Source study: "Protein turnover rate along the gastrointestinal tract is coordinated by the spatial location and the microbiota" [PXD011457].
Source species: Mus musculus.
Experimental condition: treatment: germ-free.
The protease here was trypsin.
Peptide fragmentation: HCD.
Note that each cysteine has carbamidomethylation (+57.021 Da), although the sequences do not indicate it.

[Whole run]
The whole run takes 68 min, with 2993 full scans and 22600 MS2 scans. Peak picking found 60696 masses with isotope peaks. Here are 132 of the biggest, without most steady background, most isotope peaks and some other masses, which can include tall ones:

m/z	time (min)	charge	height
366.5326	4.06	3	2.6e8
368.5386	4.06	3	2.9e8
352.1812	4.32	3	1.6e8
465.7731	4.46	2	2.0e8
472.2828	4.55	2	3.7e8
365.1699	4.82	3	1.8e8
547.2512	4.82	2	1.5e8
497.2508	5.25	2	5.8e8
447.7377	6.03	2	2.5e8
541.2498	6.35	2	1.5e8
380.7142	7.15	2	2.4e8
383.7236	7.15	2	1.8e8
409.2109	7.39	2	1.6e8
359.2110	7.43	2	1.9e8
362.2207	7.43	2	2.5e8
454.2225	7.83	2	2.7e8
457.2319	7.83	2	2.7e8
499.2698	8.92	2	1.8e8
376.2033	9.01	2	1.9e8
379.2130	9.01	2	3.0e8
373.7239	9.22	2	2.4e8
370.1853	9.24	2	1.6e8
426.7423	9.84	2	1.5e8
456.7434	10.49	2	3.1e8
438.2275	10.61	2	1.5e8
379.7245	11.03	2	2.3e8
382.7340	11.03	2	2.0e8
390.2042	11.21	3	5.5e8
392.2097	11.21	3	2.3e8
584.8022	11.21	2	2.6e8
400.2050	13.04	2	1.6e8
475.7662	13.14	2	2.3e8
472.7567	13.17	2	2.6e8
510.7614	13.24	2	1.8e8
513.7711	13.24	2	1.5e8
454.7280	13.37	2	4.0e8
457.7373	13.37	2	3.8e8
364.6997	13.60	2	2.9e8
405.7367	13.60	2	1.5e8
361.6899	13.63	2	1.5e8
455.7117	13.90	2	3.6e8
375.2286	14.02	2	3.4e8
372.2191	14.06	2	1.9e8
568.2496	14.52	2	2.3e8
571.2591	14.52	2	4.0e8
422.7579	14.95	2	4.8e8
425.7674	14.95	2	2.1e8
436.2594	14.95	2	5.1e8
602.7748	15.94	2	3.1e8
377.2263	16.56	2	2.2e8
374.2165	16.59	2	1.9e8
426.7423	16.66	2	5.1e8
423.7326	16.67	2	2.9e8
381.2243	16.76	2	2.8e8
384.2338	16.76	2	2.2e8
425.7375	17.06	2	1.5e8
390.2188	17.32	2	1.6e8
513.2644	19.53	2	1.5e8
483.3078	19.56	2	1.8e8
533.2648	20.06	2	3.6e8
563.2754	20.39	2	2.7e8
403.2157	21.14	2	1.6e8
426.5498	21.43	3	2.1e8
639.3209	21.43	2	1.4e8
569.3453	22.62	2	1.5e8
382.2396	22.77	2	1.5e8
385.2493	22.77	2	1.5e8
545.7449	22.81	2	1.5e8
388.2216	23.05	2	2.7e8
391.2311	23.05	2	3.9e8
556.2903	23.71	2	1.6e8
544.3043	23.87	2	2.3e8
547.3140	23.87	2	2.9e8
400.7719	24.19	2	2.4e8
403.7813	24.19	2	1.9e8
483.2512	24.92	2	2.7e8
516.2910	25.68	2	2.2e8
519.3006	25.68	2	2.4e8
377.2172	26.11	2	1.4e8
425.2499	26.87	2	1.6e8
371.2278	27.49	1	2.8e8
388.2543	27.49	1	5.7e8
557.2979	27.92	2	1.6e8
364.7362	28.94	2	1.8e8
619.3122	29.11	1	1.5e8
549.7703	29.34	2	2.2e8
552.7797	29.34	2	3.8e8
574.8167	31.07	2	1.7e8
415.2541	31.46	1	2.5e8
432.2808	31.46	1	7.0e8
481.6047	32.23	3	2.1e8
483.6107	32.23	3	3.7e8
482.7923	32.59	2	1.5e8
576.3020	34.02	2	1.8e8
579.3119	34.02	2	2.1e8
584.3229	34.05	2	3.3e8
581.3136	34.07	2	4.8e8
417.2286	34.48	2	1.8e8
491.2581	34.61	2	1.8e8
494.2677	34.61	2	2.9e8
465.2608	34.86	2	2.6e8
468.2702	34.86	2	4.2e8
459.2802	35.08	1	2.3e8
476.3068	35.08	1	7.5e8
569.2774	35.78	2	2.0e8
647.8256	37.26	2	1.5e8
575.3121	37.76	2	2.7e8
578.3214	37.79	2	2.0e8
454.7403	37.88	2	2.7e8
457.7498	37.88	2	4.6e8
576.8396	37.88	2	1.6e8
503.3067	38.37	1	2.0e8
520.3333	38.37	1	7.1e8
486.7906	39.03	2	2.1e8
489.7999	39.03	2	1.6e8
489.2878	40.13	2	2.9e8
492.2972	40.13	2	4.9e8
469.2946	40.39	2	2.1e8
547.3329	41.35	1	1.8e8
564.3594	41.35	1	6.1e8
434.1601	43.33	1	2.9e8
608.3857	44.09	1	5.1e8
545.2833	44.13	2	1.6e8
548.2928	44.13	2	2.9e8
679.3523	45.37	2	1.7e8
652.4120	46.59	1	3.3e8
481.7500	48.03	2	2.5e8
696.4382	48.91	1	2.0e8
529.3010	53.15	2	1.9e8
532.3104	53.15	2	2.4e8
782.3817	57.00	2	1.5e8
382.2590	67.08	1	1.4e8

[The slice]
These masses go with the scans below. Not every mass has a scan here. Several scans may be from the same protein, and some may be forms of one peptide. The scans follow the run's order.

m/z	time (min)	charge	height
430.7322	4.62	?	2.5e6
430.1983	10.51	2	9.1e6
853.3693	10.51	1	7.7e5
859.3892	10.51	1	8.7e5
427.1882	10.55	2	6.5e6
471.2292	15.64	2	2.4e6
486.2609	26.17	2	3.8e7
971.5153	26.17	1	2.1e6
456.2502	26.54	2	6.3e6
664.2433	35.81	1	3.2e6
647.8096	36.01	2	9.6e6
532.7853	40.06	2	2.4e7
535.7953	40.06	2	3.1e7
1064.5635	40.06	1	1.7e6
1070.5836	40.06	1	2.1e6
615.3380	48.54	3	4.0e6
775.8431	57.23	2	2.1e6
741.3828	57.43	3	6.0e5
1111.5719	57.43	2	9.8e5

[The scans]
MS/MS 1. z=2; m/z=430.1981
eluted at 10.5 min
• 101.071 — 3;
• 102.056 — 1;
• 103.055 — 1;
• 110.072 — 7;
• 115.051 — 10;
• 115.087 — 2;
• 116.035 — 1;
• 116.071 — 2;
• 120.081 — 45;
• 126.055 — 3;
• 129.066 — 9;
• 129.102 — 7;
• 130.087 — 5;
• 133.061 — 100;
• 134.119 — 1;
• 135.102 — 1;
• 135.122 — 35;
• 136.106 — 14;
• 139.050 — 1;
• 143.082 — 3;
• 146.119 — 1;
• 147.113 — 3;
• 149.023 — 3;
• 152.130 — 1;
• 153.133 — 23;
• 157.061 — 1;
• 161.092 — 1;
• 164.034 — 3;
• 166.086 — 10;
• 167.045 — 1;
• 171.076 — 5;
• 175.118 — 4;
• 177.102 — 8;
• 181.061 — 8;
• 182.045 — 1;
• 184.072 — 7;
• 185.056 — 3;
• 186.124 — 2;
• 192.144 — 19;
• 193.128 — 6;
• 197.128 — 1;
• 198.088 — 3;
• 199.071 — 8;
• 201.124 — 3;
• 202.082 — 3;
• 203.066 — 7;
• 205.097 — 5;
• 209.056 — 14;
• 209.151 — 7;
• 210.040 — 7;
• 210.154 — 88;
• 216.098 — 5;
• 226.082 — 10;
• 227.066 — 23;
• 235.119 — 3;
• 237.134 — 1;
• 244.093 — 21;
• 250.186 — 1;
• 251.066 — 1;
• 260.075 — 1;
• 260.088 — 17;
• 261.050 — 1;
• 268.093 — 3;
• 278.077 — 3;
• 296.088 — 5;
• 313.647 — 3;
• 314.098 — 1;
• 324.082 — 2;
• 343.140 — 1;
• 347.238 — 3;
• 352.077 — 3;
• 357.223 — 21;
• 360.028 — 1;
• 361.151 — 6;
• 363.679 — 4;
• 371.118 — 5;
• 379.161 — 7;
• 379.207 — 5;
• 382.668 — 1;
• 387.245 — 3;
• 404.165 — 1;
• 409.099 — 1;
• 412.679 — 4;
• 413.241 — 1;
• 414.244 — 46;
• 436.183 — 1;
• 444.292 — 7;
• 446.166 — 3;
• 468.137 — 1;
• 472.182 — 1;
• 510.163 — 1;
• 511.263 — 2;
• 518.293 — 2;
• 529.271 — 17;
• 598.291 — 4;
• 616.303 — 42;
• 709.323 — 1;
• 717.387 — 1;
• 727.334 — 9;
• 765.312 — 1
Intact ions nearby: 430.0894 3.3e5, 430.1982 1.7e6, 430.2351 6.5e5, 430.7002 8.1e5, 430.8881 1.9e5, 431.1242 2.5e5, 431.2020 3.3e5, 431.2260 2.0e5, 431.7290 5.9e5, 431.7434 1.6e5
Ranked matches:
1. DQSDGFGK[Label:13C(6)] 0.99
Identified fragments: immonium Q at 101.071, immonium F at 120.081, y1-H2O at 135.122, y1-NH3 at 136.106, y1 at 153.133, internal GF-CO at 177.102, internal SD-H2O at 185.056, y2-H2O at 192.144, y2-NH3 at 193.128, internal SD at 203.066, internal GF at 205.097, y2 at 210.154, a2 at 216.098, b2-H2O at 226.082, b2-NH3 at 227.066, b2 at 244.093, internal SDG at 260.088, b3-NH3 at 314.098, y3 at 357.223, y7-H2O++ at 363.679, y4 at 414.244, y5-H2O at 511.263, y5 at 529.271, y6-H2O at 598.291, y6 at 616.303, y7-NH3 at 727.334

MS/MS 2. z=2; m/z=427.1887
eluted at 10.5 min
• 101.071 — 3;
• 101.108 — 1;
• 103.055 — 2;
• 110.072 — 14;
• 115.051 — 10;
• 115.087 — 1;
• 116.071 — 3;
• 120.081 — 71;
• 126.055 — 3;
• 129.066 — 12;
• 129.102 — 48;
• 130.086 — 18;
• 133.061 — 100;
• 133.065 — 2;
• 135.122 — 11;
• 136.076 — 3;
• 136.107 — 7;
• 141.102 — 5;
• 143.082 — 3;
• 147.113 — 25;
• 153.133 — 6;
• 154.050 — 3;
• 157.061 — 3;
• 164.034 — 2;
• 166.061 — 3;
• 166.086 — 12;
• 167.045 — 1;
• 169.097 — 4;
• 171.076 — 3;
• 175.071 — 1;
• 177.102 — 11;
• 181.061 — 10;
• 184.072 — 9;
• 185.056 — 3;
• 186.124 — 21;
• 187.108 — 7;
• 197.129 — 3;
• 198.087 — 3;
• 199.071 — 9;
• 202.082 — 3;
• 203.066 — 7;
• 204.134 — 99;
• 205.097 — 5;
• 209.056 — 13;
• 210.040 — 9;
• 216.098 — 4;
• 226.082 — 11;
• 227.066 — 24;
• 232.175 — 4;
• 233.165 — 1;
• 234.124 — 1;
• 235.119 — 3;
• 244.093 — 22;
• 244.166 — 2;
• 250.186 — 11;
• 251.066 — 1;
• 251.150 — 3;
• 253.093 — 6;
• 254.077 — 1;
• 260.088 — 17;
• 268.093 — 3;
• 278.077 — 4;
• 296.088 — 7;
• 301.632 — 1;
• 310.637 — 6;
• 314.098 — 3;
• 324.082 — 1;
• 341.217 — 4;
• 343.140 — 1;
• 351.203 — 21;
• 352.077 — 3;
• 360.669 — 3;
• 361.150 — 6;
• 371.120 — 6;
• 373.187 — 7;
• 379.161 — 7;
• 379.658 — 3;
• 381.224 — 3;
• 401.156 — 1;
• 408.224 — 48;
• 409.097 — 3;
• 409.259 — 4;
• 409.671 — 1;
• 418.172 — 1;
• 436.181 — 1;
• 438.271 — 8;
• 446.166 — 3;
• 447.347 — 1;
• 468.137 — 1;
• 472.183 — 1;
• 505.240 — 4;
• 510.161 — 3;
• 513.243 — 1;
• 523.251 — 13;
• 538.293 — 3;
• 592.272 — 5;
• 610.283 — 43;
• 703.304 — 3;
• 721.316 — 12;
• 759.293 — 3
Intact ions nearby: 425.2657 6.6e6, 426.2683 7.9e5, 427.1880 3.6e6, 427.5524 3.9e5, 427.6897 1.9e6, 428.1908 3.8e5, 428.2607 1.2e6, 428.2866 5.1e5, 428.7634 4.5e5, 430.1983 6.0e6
Against scan 1, this peptide measures about 6.02 Da lighter. Recurring here: that scan's b2. Shifted by that mass: scan 1's y1 to 147.113, y2 to 204.134, y3 to 351.203, y4 to 408.224, y5 to 523.251.
Ranked matches:
1. DQSDGFGK 0.99
Identified fragments: immonium Q at 101.071, immonium K at 101.108, immonium F at 120.081, y1-H2O at 129.102, y1-NH3 at 130.086, y1 at 147.113, internal SD-CO at 175.071, internal GF-CO at 177.102, internal SD-H2O at 185.056, y2-H2O at 186.124, y2-NH3 at 187.108, internal SD at 203.066, y2 at 204.134, internal GF at 205.097, a2 at 216.098, b2-H2O at 226.082, b2-NH3 at 227.066, b2 at 244.093, internal SDG at 260.088, b3-NH3 at 314.098, y3 at 351.203, y7-H2O++ at 360.669, y4 at 408.224, y5-H2O at 505.240, y5 at 523.251, y6-H2O at 592.272, y6 at 610.283, y7-NH3 at 721.316

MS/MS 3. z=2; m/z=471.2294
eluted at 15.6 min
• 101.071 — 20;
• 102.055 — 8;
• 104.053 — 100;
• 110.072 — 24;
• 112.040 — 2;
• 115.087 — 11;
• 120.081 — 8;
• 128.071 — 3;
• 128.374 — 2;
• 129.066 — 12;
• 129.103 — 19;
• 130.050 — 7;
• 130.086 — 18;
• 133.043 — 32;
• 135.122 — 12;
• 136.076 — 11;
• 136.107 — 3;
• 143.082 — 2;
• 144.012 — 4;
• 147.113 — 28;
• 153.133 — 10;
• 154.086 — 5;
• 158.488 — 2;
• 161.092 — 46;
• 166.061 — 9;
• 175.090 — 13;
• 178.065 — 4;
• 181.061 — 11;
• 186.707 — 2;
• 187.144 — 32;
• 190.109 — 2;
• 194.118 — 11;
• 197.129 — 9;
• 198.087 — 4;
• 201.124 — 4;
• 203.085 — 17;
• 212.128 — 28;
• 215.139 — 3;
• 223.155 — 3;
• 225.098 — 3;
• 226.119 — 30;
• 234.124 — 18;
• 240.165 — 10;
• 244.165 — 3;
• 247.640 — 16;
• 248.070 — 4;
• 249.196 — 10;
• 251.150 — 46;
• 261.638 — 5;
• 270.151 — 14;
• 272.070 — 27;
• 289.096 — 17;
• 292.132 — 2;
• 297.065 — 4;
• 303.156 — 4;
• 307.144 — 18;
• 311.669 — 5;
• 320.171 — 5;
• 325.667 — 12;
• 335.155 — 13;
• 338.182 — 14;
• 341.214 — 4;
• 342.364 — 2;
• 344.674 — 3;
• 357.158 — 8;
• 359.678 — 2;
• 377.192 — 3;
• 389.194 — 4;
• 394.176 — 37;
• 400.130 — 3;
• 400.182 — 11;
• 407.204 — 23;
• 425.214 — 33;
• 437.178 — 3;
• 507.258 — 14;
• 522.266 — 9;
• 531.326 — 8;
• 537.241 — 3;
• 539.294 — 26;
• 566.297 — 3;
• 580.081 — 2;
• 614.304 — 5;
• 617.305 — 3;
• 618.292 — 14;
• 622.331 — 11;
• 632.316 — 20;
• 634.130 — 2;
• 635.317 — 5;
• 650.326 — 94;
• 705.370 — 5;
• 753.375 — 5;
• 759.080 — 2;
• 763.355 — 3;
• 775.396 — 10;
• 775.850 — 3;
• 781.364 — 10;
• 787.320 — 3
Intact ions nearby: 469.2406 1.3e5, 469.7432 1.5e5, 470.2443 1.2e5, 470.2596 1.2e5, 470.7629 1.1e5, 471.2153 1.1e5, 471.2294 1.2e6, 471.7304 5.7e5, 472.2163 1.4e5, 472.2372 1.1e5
Ranked matches:
1. LHSSPQMAA 0.98
Identified fragments: immonium Q at 101.071, immonium M at 104.053, immonium H at 110.072, y2-H2O at 143.082, y2 at 161.092, a2 at 223.155, b2 at 251.150, b5++ at 261.638, y3 at 292.132, b3-H2O at 320.171, b6++ at 325.667, b3 at 338.182, internal PQM at 357.158, internal SSPQ at 400.182, b4-H2O at 407.204, b4 at 425.214, b5 at 522.266, a6 at 622.331, b6-H2O at 632.316, b6 at 650.326, a7 at 753.375, b7-H2O at 763.355, b7 at 781.364

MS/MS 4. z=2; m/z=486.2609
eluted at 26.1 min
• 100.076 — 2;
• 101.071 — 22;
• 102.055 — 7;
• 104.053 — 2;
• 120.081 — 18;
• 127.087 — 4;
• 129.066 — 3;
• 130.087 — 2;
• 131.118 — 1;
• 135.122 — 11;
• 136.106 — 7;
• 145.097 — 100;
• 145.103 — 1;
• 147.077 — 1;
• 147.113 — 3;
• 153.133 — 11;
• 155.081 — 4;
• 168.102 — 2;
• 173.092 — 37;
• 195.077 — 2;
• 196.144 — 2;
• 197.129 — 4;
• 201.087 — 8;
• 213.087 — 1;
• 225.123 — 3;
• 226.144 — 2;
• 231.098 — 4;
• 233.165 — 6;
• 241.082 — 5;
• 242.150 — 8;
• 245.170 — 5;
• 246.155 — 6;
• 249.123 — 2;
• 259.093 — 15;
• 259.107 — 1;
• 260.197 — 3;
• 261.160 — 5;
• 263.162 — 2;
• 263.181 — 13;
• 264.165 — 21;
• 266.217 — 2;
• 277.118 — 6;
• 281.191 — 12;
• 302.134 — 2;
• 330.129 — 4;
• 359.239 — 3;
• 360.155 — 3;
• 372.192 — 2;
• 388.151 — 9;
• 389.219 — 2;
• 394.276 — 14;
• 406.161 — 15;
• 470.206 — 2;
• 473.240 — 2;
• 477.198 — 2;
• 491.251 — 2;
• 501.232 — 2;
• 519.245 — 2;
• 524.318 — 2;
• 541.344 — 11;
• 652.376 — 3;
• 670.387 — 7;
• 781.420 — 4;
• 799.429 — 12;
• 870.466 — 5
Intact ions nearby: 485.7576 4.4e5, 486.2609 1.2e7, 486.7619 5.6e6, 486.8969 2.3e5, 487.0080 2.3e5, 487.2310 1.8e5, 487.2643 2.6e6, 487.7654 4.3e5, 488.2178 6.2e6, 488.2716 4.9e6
Ranked matches:
1. TAEEFLQK[Label:13C(6)] 0.99
Identified fragments: immonium Q at 101.071, immonium E at 102.055, immonium F at 120.081, y1-H2O at 135.122, y1-NH3 at 136.106, a2 at 145.097, y1 at 153.133, b2-H2O at 155.081, b2 at 173.092, internal AE at 201.087, internal EE-CO at 231.098, internal FL-CO at 233.165, internal EE-H2O at 241.082, internal LQ at 242.150, internal EF-CO at 249.123, internal EE at 259.093, internal EF-H2O at 259.107, internal FL at 261.160, y2-H2O at 263.181, y2-NH3 at 264.165, internal EF at 277.118, y2 at 281.191, b3 at 302.134, internal AEE at 330.129, internal EEF-H2O at 388.151, internal FLQ at 389.219, y3 at 394.276, internal EEF at 406.161, internal AEEF at 477.198, internal EEFL at 519.245, y4-NH3 at 524.318, y4 at 541.344, y5-H2O at 652.376, y5 at 670.387, y6-H2O at 781.420, y6 at 799.429, y7 at 870.466

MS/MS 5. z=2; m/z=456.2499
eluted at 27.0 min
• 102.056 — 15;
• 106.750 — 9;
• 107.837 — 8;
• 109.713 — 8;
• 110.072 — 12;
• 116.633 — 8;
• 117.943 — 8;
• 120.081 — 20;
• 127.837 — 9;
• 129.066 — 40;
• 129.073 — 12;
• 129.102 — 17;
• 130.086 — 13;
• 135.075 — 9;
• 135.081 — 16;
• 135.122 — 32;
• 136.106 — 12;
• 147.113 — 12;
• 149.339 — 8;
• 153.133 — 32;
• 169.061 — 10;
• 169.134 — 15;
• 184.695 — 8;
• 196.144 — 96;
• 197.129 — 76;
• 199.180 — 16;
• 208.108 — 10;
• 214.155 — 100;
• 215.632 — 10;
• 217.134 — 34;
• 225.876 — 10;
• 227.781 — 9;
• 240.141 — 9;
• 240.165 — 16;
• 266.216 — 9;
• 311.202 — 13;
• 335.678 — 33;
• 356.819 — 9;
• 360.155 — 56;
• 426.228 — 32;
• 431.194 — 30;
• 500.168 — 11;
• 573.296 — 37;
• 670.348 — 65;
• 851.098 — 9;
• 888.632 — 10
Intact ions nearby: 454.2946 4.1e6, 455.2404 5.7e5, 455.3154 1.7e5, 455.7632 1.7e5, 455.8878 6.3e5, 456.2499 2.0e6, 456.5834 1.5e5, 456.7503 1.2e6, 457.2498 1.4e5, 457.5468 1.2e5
Ranked matches:
1. QIPFDASK[Label:13C(6)] 0.99
Identified fragments: immonium F at 120.081, y1-H2O at 135.122, y1-NH3 at 136.106, y1 at 153.133, a2 at 214.155, y2 at 240.165, y3 at 311.202, y6++ at 335.678, internal PFD at 360.155, y4 at 426.228, internal PFDA at 431.194, y5 at 573.296, y6 at 670.348

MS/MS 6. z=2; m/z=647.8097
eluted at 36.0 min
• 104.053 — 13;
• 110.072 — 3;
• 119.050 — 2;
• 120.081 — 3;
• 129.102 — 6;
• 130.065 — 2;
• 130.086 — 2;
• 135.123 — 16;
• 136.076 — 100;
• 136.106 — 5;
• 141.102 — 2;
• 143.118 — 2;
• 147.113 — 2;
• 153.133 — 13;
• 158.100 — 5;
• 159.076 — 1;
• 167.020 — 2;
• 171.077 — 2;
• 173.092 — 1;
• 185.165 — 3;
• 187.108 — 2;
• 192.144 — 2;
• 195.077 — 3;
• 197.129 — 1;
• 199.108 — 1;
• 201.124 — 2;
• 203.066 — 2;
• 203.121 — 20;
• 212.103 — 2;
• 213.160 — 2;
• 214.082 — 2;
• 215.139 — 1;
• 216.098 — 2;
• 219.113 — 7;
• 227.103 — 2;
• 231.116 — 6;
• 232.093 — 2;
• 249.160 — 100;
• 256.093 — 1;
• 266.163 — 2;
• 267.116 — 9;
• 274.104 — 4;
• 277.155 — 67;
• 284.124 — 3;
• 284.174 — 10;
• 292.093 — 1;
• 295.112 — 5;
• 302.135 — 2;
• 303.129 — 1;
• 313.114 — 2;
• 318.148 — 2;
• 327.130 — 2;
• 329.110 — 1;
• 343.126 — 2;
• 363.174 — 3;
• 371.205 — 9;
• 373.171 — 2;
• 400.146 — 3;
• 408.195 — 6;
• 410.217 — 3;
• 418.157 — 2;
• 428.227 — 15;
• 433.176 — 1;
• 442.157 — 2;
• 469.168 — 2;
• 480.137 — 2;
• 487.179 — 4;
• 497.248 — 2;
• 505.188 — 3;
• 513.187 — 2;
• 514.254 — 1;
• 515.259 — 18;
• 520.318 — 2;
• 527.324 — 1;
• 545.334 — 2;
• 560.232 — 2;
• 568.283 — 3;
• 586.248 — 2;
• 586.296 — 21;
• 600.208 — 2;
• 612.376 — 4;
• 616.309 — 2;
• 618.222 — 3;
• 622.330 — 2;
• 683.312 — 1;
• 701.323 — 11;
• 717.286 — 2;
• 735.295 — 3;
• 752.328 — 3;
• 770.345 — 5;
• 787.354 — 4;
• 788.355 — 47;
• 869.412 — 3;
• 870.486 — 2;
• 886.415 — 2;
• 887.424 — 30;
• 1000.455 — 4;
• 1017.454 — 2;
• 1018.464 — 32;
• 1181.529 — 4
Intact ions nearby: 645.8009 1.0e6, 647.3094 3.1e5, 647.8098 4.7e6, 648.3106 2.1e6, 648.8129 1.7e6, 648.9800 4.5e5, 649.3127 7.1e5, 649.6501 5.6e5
Ranked matches:
1. LYMVSDASGSMK[Label:13C(6)] 0.99
Identified fragments: immonium M at 104.053, y1-H2O at 135.123, immonium Y at 136.076, y1-NH3 at 136.106, y1 at 153.133, internal AS at 159.076, internal VS at 187.108, internal SD at 203.066, internal MV-CO at 203.121, internal SGS-H2O at 214.082, internal ASG at 216.098, internal MV at 231.116, internal SGS at 232.093, a2 at 249.160, internal SDA-H2O at 256.093, y2-H2O at 266.163, internal YM-CO at 267.116, internal SDA at 274.104, b2 at 277.155, internal VSD-H2O at 284.124, y2 at 284.174, internal YM at 295.112, internal VSD at 302.135, internal ASGS at 303.129, internal MVS at 318.148, y3 at 371.205, internal VSDA at 373.171, b3 at 408.195, y4-H2O at 410.217, y4 at 428.227, internal MVSD at 433.176, y5-H2O at 497.248, y5 at 515.259, y6-H2O at 568.283, y6 at 586.296, y7-H2O at 683.312, y7 at 701.323, y8-H2O at 770.345, y8 at 788.355, y9-H2O at 869.412, y9 at 887.424, y10-H2O at 1000.455, y10 at 1018.464, y11 at 1181.529

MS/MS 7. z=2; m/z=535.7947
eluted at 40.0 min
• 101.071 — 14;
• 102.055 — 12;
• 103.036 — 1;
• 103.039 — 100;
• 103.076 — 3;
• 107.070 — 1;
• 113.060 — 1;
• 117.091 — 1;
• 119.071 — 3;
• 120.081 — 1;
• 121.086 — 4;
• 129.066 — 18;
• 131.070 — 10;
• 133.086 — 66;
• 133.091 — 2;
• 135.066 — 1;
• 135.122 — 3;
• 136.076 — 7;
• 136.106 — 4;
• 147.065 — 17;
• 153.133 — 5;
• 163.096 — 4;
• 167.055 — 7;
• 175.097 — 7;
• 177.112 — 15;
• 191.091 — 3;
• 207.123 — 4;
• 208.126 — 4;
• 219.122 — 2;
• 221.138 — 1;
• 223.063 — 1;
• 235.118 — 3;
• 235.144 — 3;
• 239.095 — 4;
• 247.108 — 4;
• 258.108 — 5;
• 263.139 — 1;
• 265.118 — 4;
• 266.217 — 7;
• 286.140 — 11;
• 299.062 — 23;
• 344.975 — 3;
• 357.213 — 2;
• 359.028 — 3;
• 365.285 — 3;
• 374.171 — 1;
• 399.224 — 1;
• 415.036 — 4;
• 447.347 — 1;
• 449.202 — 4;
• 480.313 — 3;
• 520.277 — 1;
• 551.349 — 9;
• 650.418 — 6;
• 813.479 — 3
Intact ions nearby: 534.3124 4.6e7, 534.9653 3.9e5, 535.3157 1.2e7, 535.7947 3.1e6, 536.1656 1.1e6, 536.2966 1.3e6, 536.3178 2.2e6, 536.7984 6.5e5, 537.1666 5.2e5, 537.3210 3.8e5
Ranked matches:
1. GAEYVADVLK[Label:13C(6)] 0.99
Identified fragments: a2 at 101.071, immonium E at 102.055, b2 at 129.066, y1-H2O at 135.122, immonium Y at 136.076, y1-NH3 at 136.106, y1 at 153.133, b3 at 258.108, y2 at 266.217, y3 at 365.285, y4 at 480.313, y5 at 551.349, y6 at 650.418, y7 at 813.479

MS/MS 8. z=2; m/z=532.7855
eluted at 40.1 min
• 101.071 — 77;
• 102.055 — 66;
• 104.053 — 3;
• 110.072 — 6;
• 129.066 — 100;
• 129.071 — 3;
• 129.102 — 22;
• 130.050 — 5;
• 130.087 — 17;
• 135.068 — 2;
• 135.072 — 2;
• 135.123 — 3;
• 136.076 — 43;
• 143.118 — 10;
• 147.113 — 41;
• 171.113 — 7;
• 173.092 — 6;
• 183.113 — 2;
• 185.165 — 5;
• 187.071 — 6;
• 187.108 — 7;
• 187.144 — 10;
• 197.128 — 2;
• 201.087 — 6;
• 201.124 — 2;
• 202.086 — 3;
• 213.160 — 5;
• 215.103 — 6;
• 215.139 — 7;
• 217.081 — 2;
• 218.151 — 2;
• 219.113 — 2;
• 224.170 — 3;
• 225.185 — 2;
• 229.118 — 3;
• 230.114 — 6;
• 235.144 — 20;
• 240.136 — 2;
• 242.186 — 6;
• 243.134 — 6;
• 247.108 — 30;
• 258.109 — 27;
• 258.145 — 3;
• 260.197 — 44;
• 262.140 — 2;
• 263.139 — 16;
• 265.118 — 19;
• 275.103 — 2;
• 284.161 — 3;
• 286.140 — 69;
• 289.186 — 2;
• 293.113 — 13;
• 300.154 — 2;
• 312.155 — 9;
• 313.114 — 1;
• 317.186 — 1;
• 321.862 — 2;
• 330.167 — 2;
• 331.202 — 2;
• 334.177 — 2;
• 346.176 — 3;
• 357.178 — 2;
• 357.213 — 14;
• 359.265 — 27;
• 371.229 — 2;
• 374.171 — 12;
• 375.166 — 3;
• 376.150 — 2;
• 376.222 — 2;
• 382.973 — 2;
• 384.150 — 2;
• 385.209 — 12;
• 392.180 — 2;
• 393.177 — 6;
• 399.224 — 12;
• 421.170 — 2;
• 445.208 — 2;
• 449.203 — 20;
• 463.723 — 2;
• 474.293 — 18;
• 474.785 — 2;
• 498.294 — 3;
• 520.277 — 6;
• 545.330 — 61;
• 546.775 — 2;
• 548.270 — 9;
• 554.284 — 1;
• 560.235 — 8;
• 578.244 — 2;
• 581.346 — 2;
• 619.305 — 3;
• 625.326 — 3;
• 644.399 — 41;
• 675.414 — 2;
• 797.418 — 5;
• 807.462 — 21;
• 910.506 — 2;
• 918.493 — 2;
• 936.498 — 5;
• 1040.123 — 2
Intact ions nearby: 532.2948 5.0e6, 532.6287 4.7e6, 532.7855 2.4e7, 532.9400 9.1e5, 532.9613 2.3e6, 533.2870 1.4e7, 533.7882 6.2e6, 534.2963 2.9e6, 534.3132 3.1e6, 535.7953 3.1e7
Against scan 7, this peptide measures about 6.02 Da lighter. Recurring here: that scan's b2 and b3. Moved by the same mass: scan 7's y1 to 147.113, y2 to 260.197, y3 to 359.265, y4 to 474.293, y5 to 545.330.
Ranked matches:
1. GAEYVADVLK 0.99
Identified fragments: a2 at 101.071, immonium E at 102.055, b2 at 129.066, y1-H2O at 129.102, y1-NH3 at 130.087, immonium Y at 136.076, internal VA-CO at 143.118, y1 at 147.113, internal VA at 171.113, internal AE-CO at 173.092, internal VL-CO at 185.165, internal AD at 187.071, internal DV-CO at 187.108, internal AE at 201.087, internal VL at 213.160, internal DV at 215.103, a3 at 230.114, internal YV-CO at 235.144, y2-H2O at 242.186, b3 at 258.109, y2 at 260.197, internal YV at 263.139, internal EY-CO at 265.118, internal EY-H2O at 275.103, internal VAD at 286.140, internal EY at 293.113, internal YVA at 334.177, y3 at 359.265, internal EYV-H2O at 374.171, internal VADV at 385.209, internal EYV at 392.180, a4 at 393.177, internal ADVL at 399.224, b4 at 421.170, internal YVAD at 449.203, y4 at 474.293, y5 at 545.330, y6 at 644.399, y7 at 807.462, y8-H2O at 918.493, y8 at 936.498

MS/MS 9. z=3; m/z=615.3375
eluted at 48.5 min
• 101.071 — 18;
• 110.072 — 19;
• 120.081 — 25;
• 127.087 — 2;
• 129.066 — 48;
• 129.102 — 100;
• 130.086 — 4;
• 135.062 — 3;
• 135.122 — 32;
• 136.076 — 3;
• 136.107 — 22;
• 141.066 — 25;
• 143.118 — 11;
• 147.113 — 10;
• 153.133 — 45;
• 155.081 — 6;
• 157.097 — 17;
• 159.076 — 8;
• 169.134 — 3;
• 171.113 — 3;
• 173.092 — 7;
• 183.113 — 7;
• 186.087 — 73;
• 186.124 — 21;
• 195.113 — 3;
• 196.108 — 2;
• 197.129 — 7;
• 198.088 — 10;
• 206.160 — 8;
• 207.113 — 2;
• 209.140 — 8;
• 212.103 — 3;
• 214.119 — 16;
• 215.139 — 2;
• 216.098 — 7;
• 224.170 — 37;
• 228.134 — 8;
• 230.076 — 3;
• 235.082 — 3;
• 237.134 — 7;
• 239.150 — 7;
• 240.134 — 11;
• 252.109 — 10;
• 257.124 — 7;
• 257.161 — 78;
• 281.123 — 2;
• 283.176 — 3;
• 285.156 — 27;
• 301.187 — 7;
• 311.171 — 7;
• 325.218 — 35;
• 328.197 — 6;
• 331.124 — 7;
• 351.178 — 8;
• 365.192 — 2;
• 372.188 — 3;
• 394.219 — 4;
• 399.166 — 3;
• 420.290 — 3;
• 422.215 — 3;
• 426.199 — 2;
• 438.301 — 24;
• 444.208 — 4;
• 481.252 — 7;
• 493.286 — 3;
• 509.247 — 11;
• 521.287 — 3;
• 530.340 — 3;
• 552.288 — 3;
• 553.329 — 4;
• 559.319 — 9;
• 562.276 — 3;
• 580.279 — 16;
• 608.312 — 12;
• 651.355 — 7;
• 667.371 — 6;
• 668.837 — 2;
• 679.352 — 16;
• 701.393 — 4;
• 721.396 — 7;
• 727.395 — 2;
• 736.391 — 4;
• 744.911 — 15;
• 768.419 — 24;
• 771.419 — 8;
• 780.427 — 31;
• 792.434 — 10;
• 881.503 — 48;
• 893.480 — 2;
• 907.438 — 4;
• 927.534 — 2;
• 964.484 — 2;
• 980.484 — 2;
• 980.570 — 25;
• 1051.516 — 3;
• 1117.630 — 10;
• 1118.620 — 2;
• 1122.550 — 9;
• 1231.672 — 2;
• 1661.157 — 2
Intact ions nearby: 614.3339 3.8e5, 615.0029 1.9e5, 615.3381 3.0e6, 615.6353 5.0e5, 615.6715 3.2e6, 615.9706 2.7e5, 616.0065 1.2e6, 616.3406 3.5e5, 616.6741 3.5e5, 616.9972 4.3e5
Ranked matches:
1. AGGVASGLNHVLTNDLTAK[Label:13C(6)] 0.99
Identified fragments: a2 at 101.071, immonium H at 110.072, b2 at 129.066, internal GV-CO at 129.102, y1-H2O at 135.122, y1-NH3 at 136.107, internal AS-H2O at 141.066, internal VA-CO at 143.118, y1 at 153.133, internal TA-H2O at 155.081, internal GV at 157.097, internal AS at 159.076, internal VA at 171.113, internal TA at 173.092, b3 at 186.087, internal LT-H2O at 197.129, internal TN-H2O at 198.088, y2-H2O at 206.160, internal HV-CO at 209.140, internal GGV at 214.119, internal LT at 215.139, internal TN at 216.098, y2 at 224.170, internal LN at 228.134, internal ND at 230.076, internal HV at 237.134, internal NH at 252.109, a4 at 257.161, b4 at 285.156, y3 at 325.218, internal TND at 331.124, internal NHV at 351.178, internal LNH at 365.192, internal SGLN at 372.188, y4-H2O at 420.290, internal GLNH at 422.215, y4 at 438.301, internal LTND at 444.208, y5 at 553.329, y10++ at 559.319, y6 at 667.371, y13++ at 701.393, y14-NH3++ at 736.391, y14++ at 744.911, y7 at 768.419, y15-H2O++ at 771.419, y15++ at 780.427, y8 at 881.503, y9 at 980.570, y10 at 1117.630, y11 at 1231.672

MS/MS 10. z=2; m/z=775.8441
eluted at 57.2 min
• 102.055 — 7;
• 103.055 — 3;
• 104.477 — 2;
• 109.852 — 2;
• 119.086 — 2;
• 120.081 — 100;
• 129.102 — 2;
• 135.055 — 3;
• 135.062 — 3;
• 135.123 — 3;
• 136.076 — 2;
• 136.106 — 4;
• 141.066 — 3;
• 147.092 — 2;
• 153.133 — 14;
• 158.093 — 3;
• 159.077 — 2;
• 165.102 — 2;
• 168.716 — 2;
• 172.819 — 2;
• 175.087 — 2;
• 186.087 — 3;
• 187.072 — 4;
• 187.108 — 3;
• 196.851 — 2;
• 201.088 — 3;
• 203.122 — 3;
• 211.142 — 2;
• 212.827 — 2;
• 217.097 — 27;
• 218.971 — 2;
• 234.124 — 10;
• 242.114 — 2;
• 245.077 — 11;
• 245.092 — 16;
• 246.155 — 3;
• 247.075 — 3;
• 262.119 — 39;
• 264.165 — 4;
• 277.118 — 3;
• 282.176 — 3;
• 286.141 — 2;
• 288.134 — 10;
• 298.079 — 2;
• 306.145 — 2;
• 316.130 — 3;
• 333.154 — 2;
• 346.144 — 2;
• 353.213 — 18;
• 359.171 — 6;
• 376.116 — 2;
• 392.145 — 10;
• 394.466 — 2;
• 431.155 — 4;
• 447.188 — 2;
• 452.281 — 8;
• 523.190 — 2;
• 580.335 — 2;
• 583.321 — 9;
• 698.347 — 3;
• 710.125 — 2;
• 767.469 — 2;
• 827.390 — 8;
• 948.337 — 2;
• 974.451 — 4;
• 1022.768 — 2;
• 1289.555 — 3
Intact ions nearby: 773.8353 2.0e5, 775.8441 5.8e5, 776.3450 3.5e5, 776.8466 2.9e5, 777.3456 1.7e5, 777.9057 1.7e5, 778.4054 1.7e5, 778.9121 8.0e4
Ranked matches:
1. FNADEFEDMVAEK[Label:13C(6)] 0.99
Identified fragments: immonium E at 102.055, immonium F at 120.081, y1-H2O at 135.123, y1-NH3 at 136.106, y1 at 153.133, internal NA-CO at 158.093, internal AD-CO at 159.077, internal NA at 186.087, internal AD at 187.072, internal AE at 201.088, a2 at 234.124, internal DE at 245.077, b2-NH3 at 245.092, internal DM at 247.075, b2 at 262.119, y2-H2O at 264.165, internal EF at 277.118, y2 at 282.176, b3-NH3 at 316.130, b3 at 333.154, internal DMV at 346.144, y3 at 353.213, internal EDM at 376.116, internal DEF at 392.145, b4-NH3 at 431.155, y4 at 452.281, y5 at 583.321, y6 at 698.347, y7 at 827.390, y8 at 974.451, y11 at 1289.555

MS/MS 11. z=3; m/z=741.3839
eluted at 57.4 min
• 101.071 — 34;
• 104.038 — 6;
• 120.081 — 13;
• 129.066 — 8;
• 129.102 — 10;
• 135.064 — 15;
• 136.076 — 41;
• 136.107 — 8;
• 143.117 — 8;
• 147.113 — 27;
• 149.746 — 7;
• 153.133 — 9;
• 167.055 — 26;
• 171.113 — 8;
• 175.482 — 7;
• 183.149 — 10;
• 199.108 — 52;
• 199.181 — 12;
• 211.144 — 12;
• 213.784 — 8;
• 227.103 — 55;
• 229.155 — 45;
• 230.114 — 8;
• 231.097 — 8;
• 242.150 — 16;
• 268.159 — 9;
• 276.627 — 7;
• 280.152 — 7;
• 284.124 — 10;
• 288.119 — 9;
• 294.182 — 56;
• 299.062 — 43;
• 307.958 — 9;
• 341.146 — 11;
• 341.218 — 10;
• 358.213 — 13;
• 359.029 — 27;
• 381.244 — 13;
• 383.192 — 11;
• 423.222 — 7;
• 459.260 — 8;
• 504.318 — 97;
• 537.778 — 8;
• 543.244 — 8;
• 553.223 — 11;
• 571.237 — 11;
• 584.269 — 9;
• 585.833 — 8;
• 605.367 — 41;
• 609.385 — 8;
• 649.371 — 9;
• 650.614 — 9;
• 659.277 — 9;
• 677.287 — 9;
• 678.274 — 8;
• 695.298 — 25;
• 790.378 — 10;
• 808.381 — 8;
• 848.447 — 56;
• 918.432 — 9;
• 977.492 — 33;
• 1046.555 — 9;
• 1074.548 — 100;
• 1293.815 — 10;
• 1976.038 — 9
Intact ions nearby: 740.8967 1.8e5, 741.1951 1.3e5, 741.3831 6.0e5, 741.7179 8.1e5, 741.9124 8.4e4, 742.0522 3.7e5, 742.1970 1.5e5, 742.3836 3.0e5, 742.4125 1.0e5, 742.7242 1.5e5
Ranked matches:
1. YSTNTQIQVLPEGGETPIFK 0.90
Identified fragments: immonium Q at 101.071, immonium F at 120.081, y1-H2O at 129.102, immonium Y at 136.076, y1 at 147.113, internal TP-CO at 171.113, internal LP-CO at 183.149, internal TP at 199.108, internal LP at 211.144, internal PE at 227.103, internal TQ at 230.114, internal ET at 231.097, internal QI at 242.150, internal PEG at 284.124, internal GET at 288.119, y2 at 294.182, internal PEGG at 341.146, internal IQV at 341.218, internal PIF at 358.213, internal TPIF at 459.260, y4 at 504.318, y10++ at 537.778, internal PEGGET at 571.237, y5 at 605.367, b6-H2O at 677.287, b6-NH3 at 678.274, b6 at 695.298, b7-H2O at 790.378, b7 at 808.381, y8 at 848.447, b8-H2O at 918.432, y9 at 977.492, y10 at 1074.548

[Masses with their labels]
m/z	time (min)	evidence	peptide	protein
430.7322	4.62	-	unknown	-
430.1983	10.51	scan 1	DQSDGFGK[Label:13C(6)]	Scin
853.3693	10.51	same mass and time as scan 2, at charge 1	DQSDGFGK	Scin
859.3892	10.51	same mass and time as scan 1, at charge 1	DQSDGFGK[Label:13C(6)]	Scin
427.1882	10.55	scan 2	DQSDGFGK	Scin
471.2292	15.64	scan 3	LHSSPQMAA	Scin
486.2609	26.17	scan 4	TAEEFLQK[Label:13C(6)]	Scin
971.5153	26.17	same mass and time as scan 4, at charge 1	TAEEFLQK[Label:13C(6)]	Scin
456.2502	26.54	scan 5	QIPFDASK[Label:13C(6)]	Scin
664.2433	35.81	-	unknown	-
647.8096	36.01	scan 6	LYMVSDASGSMK[Label:13C(6)]	Scin
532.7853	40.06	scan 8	GAEYVADVLK	Scin
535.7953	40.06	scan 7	GAEYVADVLK[Label:13C(6)]	Scin
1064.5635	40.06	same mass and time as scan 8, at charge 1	GAEYVADVLK	Scin
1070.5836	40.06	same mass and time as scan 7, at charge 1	GAEYVADVLK[Label:13C(6)]	Scin
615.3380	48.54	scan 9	AGGVASGLNHVLTNDLTAK[Label:13C(6)]	Scin
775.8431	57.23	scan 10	FNADEFEDMVAEK[Label:13C(6)]	Rpl10
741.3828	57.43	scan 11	YSTNTQIQVLPEGGETPIFK	Scin
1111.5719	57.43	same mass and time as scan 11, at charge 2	YSTNTQIQVLPEGGETPIFK	Scin

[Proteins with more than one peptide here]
- Scans 1, 2, 3, 4, 5, 6, 7, 8, 9 and 11: 8 peptides of Scinderin (Scin, Q60604). These scans cover residues 119-137, 251-262, 312-319, 322-341, 351-358, 370-386 and 565-574 of its 715 residues.